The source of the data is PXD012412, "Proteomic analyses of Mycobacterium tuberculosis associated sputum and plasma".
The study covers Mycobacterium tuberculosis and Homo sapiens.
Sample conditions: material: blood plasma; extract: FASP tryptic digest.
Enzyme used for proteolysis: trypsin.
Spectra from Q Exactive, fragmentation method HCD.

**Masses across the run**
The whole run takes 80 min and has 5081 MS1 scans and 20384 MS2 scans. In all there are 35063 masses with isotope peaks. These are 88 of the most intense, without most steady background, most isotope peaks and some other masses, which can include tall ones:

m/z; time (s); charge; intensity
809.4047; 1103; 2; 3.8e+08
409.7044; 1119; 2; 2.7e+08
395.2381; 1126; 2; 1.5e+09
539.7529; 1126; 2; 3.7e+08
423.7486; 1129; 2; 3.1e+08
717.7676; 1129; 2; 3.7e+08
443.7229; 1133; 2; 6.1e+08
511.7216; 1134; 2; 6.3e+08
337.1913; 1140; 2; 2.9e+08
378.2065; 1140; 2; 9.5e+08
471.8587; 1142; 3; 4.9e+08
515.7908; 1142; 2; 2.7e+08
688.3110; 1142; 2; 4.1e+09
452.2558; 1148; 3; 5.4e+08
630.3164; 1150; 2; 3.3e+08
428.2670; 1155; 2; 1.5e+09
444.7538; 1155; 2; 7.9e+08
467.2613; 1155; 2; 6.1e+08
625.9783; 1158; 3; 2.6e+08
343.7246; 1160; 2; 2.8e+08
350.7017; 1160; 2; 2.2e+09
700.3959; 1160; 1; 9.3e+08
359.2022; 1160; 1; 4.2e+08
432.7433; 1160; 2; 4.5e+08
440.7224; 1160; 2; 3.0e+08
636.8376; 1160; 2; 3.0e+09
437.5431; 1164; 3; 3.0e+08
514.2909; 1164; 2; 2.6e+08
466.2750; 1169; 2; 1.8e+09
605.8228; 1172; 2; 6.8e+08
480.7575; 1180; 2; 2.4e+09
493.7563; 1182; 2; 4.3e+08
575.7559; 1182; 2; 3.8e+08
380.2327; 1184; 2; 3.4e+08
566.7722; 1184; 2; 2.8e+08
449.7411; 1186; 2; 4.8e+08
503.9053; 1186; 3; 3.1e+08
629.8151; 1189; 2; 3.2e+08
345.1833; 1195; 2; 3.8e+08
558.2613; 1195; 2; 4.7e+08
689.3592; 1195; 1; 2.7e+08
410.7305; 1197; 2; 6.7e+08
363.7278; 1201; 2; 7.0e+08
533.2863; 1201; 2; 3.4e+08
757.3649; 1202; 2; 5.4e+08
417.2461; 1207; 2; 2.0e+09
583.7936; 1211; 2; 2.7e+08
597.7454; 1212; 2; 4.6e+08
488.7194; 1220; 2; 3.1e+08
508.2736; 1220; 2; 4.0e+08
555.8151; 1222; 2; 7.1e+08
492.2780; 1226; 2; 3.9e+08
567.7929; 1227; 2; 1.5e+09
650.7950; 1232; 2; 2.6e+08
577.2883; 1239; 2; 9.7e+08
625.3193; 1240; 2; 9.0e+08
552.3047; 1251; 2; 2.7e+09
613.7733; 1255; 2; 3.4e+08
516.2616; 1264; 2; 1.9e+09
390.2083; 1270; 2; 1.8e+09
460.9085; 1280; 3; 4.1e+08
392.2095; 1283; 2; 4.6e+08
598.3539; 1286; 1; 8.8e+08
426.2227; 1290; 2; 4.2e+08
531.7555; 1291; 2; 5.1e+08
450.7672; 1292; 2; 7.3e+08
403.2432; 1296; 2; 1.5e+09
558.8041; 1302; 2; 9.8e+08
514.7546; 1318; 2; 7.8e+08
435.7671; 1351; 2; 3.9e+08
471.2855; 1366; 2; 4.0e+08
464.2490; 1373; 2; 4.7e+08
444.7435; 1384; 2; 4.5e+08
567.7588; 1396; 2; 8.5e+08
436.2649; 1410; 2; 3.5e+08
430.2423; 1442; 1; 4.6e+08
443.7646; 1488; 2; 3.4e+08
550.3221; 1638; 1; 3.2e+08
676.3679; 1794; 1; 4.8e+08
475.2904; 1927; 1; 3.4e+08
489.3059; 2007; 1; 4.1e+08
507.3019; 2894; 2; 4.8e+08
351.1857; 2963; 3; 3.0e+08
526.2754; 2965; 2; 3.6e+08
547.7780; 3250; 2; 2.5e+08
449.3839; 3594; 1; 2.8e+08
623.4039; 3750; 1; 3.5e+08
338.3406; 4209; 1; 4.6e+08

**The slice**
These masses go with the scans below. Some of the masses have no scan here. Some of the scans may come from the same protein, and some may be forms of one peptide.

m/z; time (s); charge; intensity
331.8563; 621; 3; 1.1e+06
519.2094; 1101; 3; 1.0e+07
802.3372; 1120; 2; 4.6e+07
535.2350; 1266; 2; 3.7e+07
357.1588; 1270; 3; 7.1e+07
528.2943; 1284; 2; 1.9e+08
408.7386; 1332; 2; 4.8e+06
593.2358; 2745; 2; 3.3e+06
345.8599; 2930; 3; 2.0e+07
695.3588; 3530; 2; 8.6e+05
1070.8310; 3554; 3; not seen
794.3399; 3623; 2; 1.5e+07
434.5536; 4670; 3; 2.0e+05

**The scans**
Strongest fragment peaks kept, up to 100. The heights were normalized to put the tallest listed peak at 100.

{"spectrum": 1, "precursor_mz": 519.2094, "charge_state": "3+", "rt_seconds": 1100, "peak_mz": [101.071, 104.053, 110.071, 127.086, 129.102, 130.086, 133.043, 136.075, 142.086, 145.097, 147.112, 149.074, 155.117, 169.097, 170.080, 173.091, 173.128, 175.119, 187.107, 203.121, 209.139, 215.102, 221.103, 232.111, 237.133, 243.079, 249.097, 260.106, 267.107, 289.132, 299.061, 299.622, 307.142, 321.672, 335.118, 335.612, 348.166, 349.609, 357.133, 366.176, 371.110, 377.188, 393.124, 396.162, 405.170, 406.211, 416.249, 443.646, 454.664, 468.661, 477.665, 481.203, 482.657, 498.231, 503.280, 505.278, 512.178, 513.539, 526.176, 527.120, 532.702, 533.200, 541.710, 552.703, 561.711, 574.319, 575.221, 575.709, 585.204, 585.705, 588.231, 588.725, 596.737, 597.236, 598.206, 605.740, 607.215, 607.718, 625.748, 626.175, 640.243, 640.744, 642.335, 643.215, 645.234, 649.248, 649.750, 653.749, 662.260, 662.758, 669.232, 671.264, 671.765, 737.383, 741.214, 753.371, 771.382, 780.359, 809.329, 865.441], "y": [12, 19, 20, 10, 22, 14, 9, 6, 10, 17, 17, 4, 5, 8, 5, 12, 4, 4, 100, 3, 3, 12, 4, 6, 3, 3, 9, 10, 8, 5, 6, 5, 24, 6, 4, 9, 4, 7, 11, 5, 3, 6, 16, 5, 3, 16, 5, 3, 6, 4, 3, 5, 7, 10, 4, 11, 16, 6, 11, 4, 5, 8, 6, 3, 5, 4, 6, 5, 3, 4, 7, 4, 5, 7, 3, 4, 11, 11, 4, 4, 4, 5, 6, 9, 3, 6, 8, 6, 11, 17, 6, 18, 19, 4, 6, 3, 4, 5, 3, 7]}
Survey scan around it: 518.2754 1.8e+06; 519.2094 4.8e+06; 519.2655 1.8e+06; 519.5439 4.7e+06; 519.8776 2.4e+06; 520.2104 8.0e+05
Fragment assignments: 147.112 is y1; 307.142 is y2; 406.211 is y3; 505.278 is y4; 642.335 is y5; 321.672 is y5 2+; 771.382 is y6; 541.710 is y9 2+; 605.740 is y10 2+; 671.264 is y11 2+; 215.102 is b2; 526.176 is b9 2+; 575.709 is b10 2+; 129.102 is y1-H2O; 130.086 is y1-NH3; 289.132 is y2-H2O; 753.371 is y6-H2O; 377.188 is y6-H2O 2+; 533.200 is y9-NH3 2+; 596.737 is y10-H2O 2+; 597.236 is y10-NH3 2+; 662.260 is y11-H2O 2+; 187.107 is a2; 513.539 is precursor-NH3 3+; 209.139 is int HV-CO; 232.111 is int MQ-CO; 237.133 is int HV; 249.097 is int EH-H2O; 260.106 is int MQ; 267.107 is int EH; 348.166 is int EHV-H2O; 366.176 is int EHV; 101.071 is imm(Q); 104.053 is imm(M); 110.071 is imm(H); 133.043 is imm(C(cam)); 662.758 is y11-H2O 2+ M+1; 671.765 is y11 2+ M+1
ID: DVMQGTDEHVVC[Carbamidomethyl]K with a calcium ion in place of two protons (+37.947 Da) (unlocalised) (90%)

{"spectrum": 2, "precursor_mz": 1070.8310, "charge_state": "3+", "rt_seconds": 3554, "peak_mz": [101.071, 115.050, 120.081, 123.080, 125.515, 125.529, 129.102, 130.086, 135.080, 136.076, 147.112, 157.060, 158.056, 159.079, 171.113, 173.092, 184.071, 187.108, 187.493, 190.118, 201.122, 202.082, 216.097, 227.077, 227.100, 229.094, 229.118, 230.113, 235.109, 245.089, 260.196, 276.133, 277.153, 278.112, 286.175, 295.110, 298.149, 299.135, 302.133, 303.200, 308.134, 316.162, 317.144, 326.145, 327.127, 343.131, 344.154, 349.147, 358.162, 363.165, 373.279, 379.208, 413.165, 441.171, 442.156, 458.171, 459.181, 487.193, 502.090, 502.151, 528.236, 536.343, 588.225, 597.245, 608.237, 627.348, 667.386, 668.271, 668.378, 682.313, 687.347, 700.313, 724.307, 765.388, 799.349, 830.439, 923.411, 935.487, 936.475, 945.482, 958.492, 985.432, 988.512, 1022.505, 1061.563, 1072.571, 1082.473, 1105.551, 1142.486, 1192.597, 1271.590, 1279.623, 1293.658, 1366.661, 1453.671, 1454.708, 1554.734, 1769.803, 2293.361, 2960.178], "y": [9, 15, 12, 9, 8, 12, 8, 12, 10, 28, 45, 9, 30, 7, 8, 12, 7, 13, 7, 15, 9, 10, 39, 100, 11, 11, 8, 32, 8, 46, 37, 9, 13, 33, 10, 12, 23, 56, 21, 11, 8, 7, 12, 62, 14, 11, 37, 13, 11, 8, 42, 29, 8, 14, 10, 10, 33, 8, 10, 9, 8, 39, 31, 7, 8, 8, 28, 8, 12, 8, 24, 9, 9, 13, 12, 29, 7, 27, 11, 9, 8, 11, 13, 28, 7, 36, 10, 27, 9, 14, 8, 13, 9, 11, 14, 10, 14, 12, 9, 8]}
Fragment assignments: 147.112 is y1; 260.196 is y2; 373.279 is y3; 536.343 is y4; 667.386 is y5; 830.439 is y6; 958.492 is y7; 1105.551 is y8; 1192.597 is y9; 1279.623 is y10; 1366.661 is y11; 1453.671 is y12; 1554.734 is y13; 1769.803 is y15; 158.056 is b1; 245.089 is b2; 344.154 is b3; 459.181 is b4; 588.225 is b5; 1142.486 is b10; 129.102 is y1-H2O; 130.086 is y1-NH3; 227.077 is b2-H2O; 326.145 is b3-H2O; 327.127 is b3-NH3; 441.171 is b4-H2O; 442.156 is b4-NH3; 316.162 is a3; 171.113 is int AV; 187.108 is int SV; 201.122 is int VE-CO; 216.097 is int SQ; 229.118 is int VE; 230.113 is int QT; 235.109 is int SF; 276.133 is int FQ; 277.153 is int YL; 295.110 is int YM; 299.135 is int SQT-H2O; 302.133 is int SVD; 317.144 is int SQT; 363.165 is int SFQ; 458.171 is int YMY; 101.071 is imm(Q); 120.081 is imm(F); 136.076 is imm(Y)
ID: [Carbamyl]-NSVDELNNNVEAVSQTSSSSFQYMYLLK (90%)

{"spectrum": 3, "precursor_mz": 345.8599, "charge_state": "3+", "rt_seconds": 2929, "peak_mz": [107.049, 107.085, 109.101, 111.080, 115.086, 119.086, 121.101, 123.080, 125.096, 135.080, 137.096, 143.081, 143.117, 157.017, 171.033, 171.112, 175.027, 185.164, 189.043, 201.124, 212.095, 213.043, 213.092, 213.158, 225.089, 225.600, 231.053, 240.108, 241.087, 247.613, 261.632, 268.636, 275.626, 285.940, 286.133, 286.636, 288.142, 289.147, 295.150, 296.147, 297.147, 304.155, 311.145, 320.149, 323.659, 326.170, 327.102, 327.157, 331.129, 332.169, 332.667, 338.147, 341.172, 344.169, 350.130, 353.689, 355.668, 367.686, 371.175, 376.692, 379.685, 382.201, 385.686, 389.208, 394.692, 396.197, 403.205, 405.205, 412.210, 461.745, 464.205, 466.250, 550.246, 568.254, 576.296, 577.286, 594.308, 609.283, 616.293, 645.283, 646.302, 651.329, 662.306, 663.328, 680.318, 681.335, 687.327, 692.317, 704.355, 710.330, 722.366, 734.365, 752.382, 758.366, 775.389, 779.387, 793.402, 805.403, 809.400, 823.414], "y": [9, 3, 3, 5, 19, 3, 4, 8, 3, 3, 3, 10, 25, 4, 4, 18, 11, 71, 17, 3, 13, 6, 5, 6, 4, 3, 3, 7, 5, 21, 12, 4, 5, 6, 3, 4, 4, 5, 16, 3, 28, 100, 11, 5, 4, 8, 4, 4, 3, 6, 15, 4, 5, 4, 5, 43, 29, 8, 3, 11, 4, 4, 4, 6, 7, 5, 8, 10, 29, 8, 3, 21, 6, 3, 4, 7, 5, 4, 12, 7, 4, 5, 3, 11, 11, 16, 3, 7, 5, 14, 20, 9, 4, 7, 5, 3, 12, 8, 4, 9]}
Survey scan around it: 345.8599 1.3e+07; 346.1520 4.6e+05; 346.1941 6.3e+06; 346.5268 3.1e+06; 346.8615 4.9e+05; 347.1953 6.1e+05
Fragment assignments: nothing assigned
ID: no reliable match

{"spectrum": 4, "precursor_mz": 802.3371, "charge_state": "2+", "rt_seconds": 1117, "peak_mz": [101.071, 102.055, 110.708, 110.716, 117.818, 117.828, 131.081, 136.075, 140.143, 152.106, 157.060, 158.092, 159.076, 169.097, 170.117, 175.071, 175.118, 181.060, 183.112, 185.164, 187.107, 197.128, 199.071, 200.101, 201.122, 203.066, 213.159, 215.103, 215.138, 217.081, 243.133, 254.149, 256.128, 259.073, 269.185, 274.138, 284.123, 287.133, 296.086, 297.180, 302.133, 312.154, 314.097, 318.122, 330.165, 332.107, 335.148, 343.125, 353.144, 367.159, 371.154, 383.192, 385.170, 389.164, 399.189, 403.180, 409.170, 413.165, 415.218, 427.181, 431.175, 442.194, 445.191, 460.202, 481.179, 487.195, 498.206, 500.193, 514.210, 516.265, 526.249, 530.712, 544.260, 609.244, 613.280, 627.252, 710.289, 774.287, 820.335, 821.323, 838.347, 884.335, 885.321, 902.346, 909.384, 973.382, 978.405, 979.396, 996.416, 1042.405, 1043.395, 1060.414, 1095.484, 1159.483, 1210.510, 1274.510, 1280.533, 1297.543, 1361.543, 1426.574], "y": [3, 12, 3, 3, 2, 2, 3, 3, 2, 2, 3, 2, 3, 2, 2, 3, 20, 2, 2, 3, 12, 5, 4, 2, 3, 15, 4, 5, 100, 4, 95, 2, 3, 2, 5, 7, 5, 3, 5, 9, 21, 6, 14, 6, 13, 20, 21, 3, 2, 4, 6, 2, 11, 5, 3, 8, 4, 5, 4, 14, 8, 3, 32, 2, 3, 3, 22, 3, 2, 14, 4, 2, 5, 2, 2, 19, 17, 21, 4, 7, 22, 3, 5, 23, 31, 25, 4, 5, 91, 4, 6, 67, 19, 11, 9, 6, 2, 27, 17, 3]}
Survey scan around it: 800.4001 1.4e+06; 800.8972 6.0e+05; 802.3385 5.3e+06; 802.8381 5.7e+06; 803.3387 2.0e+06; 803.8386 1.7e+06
Fragment assignments: 175.118 is y1; 335.148 is y2; 498.206 is y3; 627.252 is y4; 774.287 is y5; 902.346 is y6; 973.382 is y7; 487.195 is y7 2+; 1060.414 is y8; 530.712 is y8 2+; 1159.483 is y9; 1274.510 is y10; 1361.543 is y11; 243.133 is b2; 330.165 is b3; 445.191 is b4; 544.260 is b5; 158.092 is y1-NH3; 318.122 is y2-NH3; 481.179 is y3-NH3; 609.244 is y4-H2O; 710.289 is y5-CH4SO; 838.347 is y6-CH4SO; 884.335 is y6-H2O; 885.321 is y6-NH3; 909.384 is y7-CH4SO; 996.416 is y8-CH4SO; 1042.405 is y8-H2O; 1043.395 is y8-NH3; 1095.484 is y9-CH4SO; 1210.510 is y10-CH4SO; 1297.543 is y11-CH4SO; 312.154 is b3-H2O; 427.181 is b4-H2O; 526.249 is b5-H2O; 613.280 is b6-H2O; 215.138 is a2; 516.265 is a5; 131.081 is int SA-CO; 159.076 is int SA; 169.097 is int VS-H2O; 175.071 is int SD-CO; 187.107 is int VS; 199.071 is int ES-H2O; 200.101 is int AQ; 203.066 is int SD; 215.103 is int DV; 217.081 is int ES; 284.123 is int SDV-H2O; 287.133 is int SAQ; 302.133 is int SDV; 314.097 is int ESD-H2O; 332.107 is int ESD; 389.164 is int SDVS; 431.175 is int ESDV; 101.071 is imm(Q); 102.055 is imm(E); 136.075 is imm(Y)
ID: LESDVSAQM[Oxidation]EYC[Carbamidomethyl]R (99%)

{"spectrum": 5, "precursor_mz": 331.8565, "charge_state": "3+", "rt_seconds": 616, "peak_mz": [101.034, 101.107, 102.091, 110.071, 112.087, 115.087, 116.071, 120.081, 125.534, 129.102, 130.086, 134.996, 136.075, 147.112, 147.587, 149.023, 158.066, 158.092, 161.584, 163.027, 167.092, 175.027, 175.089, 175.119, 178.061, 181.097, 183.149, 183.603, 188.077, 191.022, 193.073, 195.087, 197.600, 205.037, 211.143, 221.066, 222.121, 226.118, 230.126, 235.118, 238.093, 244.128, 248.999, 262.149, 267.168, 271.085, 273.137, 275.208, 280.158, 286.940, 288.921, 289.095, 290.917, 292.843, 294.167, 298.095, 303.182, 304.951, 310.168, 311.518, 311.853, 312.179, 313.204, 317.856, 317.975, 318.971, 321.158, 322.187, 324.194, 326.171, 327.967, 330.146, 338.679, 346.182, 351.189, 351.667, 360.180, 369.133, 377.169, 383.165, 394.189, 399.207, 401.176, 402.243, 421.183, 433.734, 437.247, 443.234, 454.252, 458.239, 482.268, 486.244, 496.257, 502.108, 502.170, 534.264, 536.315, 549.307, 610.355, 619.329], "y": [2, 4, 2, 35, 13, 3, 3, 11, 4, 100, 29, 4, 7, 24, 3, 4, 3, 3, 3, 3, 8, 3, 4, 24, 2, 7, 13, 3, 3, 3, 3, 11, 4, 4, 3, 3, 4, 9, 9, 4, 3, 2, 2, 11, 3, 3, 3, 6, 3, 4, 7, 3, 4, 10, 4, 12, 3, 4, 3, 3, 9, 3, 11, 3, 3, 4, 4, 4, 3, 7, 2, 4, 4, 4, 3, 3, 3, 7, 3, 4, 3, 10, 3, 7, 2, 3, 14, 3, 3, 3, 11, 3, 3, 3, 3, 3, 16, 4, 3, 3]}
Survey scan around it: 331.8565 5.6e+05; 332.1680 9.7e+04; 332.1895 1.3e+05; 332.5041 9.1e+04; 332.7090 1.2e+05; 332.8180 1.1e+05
Fragment assignments: 147.112 is y1; 275.208 is y2; 101.034 is b1; 238.093 is b2; 394.189 is b3; 197.600 is b3 2+; 360.180 is b6 2+; 129.102 is y1-H2O; 130.086 is y1-NH3; 377.169 is b3-NH3; 351.667 is b6-NH3 2+; 101.107 is imm(K); 110.071 is imm(H); 112.087 is imm(R-NH3)
ID: [Carbamyl]-GHRPLDKK (55%) / other (45%)

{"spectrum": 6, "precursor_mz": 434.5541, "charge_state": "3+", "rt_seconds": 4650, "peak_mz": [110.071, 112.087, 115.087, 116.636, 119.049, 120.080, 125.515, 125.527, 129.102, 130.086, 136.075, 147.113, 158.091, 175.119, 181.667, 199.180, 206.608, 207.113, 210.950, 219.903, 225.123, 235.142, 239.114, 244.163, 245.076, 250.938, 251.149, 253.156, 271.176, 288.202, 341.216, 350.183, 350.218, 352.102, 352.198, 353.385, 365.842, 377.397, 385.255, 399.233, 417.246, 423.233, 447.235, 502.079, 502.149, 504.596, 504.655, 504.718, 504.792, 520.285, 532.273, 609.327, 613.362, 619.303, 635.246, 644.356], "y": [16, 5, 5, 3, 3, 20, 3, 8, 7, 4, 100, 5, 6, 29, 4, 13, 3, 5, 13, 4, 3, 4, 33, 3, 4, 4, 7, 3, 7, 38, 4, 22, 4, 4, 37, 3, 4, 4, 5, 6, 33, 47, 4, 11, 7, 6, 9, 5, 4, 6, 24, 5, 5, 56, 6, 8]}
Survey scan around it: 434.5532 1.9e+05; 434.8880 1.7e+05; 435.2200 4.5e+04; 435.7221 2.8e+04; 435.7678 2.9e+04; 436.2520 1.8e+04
Fragment assignments: 175.119 is y1; 288.202 is y2; 417.246 is y3; 532.273 is y4; 619.303 is y5; 239.114 is b2; 352.198 is b3; 423.233 is b4; 520.285 is b5; 158.091 is y1-NH3; 271.176 is y2-NH3; 399.233 is y3-H2O; 245.076 is int DE; 251.149 is int HL; 110.071 is imm(H); 112.087 is imm(R-NH3); 136.075 is imm(Y)
ID: THLAPYSDELR (99%)

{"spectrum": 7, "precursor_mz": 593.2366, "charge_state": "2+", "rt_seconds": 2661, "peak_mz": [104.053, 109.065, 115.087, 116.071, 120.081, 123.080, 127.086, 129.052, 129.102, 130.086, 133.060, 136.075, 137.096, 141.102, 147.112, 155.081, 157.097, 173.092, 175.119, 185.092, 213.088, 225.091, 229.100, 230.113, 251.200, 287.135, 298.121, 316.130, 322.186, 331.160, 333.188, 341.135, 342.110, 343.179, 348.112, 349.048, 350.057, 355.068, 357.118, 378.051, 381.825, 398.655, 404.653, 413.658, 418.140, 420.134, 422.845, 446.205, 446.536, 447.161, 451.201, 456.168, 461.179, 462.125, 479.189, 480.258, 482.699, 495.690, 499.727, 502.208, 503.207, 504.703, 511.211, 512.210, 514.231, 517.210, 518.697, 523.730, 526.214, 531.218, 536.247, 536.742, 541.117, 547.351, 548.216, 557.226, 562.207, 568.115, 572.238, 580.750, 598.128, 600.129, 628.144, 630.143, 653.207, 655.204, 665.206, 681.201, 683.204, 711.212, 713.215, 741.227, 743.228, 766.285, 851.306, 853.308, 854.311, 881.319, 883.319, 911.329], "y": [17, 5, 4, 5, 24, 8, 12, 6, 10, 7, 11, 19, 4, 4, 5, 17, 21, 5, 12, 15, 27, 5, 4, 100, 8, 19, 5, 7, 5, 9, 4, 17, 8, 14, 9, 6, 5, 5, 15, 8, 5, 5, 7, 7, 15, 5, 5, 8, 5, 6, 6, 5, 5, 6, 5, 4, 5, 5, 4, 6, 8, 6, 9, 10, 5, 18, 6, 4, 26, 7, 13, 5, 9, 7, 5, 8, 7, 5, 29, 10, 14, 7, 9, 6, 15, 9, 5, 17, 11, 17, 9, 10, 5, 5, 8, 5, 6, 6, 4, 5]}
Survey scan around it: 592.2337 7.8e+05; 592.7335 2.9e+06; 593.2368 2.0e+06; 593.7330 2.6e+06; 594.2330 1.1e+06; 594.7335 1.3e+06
Fragment assignments: nothing assigned
ID: unassigned

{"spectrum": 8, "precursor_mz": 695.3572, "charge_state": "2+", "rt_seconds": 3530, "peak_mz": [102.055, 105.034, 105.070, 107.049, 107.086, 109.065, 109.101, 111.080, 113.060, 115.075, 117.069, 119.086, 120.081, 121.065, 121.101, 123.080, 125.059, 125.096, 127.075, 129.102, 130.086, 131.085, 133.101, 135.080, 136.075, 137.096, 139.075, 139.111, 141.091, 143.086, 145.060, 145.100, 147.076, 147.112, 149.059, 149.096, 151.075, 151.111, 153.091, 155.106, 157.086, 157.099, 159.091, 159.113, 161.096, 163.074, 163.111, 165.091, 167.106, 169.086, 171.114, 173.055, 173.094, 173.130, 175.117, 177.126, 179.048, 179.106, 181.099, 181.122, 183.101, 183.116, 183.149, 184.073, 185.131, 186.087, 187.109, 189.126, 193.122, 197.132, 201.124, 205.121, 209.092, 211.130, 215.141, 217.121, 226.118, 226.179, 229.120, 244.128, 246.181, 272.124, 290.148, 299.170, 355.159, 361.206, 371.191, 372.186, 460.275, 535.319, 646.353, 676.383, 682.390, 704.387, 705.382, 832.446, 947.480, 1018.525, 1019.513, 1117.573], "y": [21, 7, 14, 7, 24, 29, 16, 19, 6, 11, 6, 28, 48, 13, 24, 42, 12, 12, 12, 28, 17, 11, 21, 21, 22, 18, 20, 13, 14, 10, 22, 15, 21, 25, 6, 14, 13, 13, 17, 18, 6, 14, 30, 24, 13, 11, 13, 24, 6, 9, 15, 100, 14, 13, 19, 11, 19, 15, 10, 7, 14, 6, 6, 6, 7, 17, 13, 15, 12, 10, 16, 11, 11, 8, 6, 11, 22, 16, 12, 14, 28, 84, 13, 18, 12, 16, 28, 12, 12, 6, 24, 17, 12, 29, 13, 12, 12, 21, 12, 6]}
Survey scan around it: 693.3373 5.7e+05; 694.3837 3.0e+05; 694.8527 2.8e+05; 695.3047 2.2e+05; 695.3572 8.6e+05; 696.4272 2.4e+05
Fragment assignments: 175.117 is y1; 832.446 is y7; 947.480 is y8; 1018.525 is y9; 1117.573 is y10; 272.124 is b3; 371.191 is b4; 147.076 is a2; 244.128 is a3
ID: SSPVADHAQALHR isolated at M+1 (40%) / other (60%)

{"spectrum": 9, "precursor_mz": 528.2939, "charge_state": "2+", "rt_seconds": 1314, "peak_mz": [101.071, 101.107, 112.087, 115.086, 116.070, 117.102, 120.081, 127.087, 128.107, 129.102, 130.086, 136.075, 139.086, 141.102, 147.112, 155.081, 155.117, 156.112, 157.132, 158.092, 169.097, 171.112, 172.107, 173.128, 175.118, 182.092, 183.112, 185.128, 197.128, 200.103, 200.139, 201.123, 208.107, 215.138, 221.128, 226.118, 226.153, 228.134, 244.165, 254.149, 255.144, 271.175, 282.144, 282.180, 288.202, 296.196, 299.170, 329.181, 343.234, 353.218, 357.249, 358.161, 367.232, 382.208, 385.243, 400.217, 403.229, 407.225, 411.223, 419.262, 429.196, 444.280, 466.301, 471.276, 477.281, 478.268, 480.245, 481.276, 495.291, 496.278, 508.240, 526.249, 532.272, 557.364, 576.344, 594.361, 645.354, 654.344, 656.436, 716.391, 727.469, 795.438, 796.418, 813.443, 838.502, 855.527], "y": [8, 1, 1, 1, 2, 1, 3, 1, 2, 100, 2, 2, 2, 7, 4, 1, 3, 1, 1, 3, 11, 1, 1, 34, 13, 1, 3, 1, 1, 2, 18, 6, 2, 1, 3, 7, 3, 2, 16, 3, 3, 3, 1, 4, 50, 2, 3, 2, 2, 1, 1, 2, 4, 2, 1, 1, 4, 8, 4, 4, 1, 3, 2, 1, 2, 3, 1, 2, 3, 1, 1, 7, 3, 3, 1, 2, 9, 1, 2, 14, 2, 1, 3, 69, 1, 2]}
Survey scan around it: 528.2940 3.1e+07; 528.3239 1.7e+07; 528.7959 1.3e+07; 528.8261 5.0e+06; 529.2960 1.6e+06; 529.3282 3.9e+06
Fragment assignments: 175.118 is y1; 288.202 is y2; 403.229 is y3; 532.272 is y4; 645.354 is y5; 716.391 is y6; 813.443 is y7; 407.225 is y7 2+; 471.276 is y8 2+; 158.092 is y1-NH3; 271.175 is y2-NH3; 795.438 is y7-H2O; 796.418 is y7-NH3; 226.118 is b2-NH3; 254.149 is b5-NH3 2+; 282.180 is int PAL; 358.161 is int LED; 411.223 is int PALE; 429.196 is int ALED; 526.249 is int PALED; 101.107 is imm(K); 112.087 is imm(R-NH3)
ID: [Carbamyl]-AKPALEDLR (85%) / other (15%)

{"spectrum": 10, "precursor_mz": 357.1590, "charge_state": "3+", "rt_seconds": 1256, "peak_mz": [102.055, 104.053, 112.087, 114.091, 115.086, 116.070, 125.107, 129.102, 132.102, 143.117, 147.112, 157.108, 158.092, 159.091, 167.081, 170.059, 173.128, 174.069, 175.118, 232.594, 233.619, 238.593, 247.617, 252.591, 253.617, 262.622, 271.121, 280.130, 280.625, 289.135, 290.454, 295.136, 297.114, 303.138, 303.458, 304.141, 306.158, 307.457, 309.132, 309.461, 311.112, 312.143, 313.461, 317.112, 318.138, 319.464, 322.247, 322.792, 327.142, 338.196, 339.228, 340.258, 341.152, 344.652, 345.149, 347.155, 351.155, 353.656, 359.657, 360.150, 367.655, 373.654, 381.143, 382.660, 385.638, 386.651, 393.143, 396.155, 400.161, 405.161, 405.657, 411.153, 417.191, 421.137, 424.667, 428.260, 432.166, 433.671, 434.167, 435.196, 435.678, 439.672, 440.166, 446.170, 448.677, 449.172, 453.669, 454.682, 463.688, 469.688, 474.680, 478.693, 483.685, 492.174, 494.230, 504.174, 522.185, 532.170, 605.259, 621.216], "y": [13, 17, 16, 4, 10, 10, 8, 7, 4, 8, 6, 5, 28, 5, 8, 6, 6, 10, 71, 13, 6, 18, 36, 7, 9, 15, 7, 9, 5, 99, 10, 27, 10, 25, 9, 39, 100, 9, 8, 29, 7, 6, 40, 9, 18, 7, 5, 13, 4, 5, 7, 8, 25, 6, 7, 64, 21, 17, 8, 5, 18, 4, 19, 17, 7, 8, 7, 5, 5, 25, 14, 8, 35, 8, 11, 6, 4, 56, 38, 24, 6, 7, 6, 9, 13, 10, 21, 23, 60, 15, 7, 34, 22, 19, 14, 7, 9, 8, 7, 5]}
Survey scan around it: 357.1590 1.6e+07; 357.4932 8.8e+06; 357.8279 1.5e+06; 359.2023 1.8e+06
Fragment assignments: 175.118 is y1; 306.158 is y2; 435.196 is y3; 386.651 is y6 2+; 290.454 is y7 3+; 478.693 is y8 2+; 319.464 is y8 3+; 157.108 is y1-H2O; 158.092 is y1-NH3; 289.135 is y2-NH3; 417.191 is y3-H2O; 469.688 is y8-H2O 2+; 173.128 is a2; 351.155 is precursor-H2O 3+; 102.055 is imm(E); 104.053 is imm(M); 112.087 is imm(R-NH3)
ID: LSPLGEEMR and a calcium ion in place of two protons (+37.947 Da), position not fixed by the fragments (90%)

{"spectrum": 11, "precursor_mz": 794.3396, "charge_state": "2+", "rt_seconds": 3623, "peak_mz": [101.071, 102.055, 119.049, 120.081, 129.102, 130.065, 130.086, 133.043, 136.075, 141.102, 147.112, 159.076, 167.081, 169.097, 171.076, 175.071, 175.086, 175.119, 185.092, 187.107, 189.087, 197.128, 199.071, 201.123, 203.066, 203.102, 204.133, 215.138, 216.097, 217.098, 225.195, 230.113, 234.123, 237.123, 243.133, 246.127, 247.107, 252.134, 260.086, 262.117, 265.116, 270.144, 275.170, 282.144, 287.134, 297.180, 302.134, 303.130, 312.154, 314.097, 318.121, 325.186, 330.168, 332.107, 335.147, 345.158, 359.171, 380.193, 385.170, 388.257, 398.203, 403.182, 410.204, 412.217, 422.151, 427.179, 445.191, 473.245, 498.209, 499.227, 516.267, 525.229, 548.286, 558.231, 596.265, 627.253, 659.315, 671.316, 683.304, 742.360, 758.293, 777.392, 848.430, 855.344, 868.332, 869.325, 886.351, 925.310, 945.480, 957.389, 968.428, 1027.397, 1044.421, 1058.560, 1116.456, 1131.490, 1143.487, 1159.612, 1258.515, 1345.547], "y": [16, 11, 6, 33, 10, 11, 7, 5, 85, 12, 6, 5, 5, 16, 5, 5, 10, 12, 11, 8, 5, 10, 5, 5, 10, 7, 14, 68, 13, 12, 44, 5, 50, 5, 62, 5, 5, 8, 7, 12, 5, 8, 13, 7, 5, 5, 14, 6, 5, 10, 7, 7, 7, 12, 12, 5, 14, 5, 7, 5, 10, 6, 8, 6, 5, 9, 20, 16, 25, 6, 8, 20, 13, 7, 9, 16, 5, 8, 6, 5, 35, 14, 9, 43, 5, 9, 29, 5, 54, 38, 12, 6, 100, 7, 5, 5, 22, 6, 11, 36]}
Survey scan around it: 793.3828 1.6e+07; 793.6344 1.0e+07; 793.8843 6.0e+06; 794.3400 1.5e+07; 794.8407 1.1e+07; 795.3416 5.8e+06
Relative to scan 4, the neutral mass is about 15.99 Da lighter. Recurring here: scan 4's b2, b3, b4, y1, y2, y3 and y4. Moved by the same mass: that scan's y5 to 758.293, y6 to 886.351, y7 to 957.389, y8 to 1044.421, y9 to 1143.487.
Fragment assignments: 175.119 is y1; 335.147 is y2; 498.209 is y3; 627.253 is y4; 758.293 is y5; 886.351 is y6; 957.389 is y7; 1044.421 is y8; 1143.487 is y9; 1258.515 is y10; 1345.547 is y11; 243.133 is b2; 330.168 is b3; 445.191 is b4; 318.121 is y2-NH3; 869.325 is y6-NH3; 1027.397 is y8-NH3; 312.154 is b3-H2O; 427.179 is b4-H2O; 215.138 is a2; 159.076 is int SA; 169.097 is int VS-H2O; 175.071 is int SD-CO; 187.107 is int VS; 203.066 is int SD; 287.134 is int SAQ; 302.134 is int SDV; 314.097 is int ESD-H2O; 332.107 is int ESD; 101.071 is imm(Q); 102.055 is imm(E); 133.043 is imm(C(cam)); 136.075 is imm(Y)
ID: LESDVSAQMEYC[Carbamidomethyl]R (99%)

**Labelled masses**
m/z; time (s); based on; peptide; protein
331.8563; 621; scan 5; [Carbamyl]-GHRPLDKK (uncertain); FGB, if the peptide is right
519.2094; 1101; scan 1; DVMQGTDEHVVC[Carbamidomethyl]K with a calcium ion in place of two protons (+37.947 Da) (unlocalised); IGHM
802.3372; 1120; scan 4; LESDVSAQM[Oxidation]EYC[Carbamidomethyl]R; FGB
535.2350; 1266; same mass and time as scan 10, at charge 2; LSPLGEEMR + a calcium ion in place of two protons (+37.947 Da) (site open); APOA1
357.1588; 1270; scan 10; LSPLGEEMR with a calcium ion in place of two protons (+37.947 Da) (unlocalised); APOA1
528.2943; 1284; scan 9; [Carbamyl]-AKPALEDLR; APOA1
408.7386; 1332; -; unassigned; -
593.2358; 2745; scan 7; unassigned; -
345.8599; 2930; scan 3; unassigned; -
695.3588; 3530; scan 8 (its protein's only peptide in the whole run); SSPVADHAQALHR isolated at M+1 (only a guess); ackA, if the peptide is right (rests on one peptide)
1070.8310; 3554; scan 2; [Carbamyl]-NSVDELNNNVEAVSQTSSSSFQYMYLLK; FGB
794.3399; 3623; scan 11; LESDVSAQMEYC[Carbamidomethyl]R; FGB
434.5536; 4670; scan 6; THLAPYSDELR; APOA1

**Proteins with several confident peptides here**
- Scans 2, 4 and 11: 2 peptides of Fibrinogen beta chain (FGB, P02675). These scans cover residues 125-152 and 212-224 of its 491 residues. Scan 5 may belong here too.
- Scans 6, 9 and 10: 3 peptides of Apolipoprotein A-I (APOA1, P02647). These scans cover residues 165-173, 185-195 and 231-239 of its 267 residues.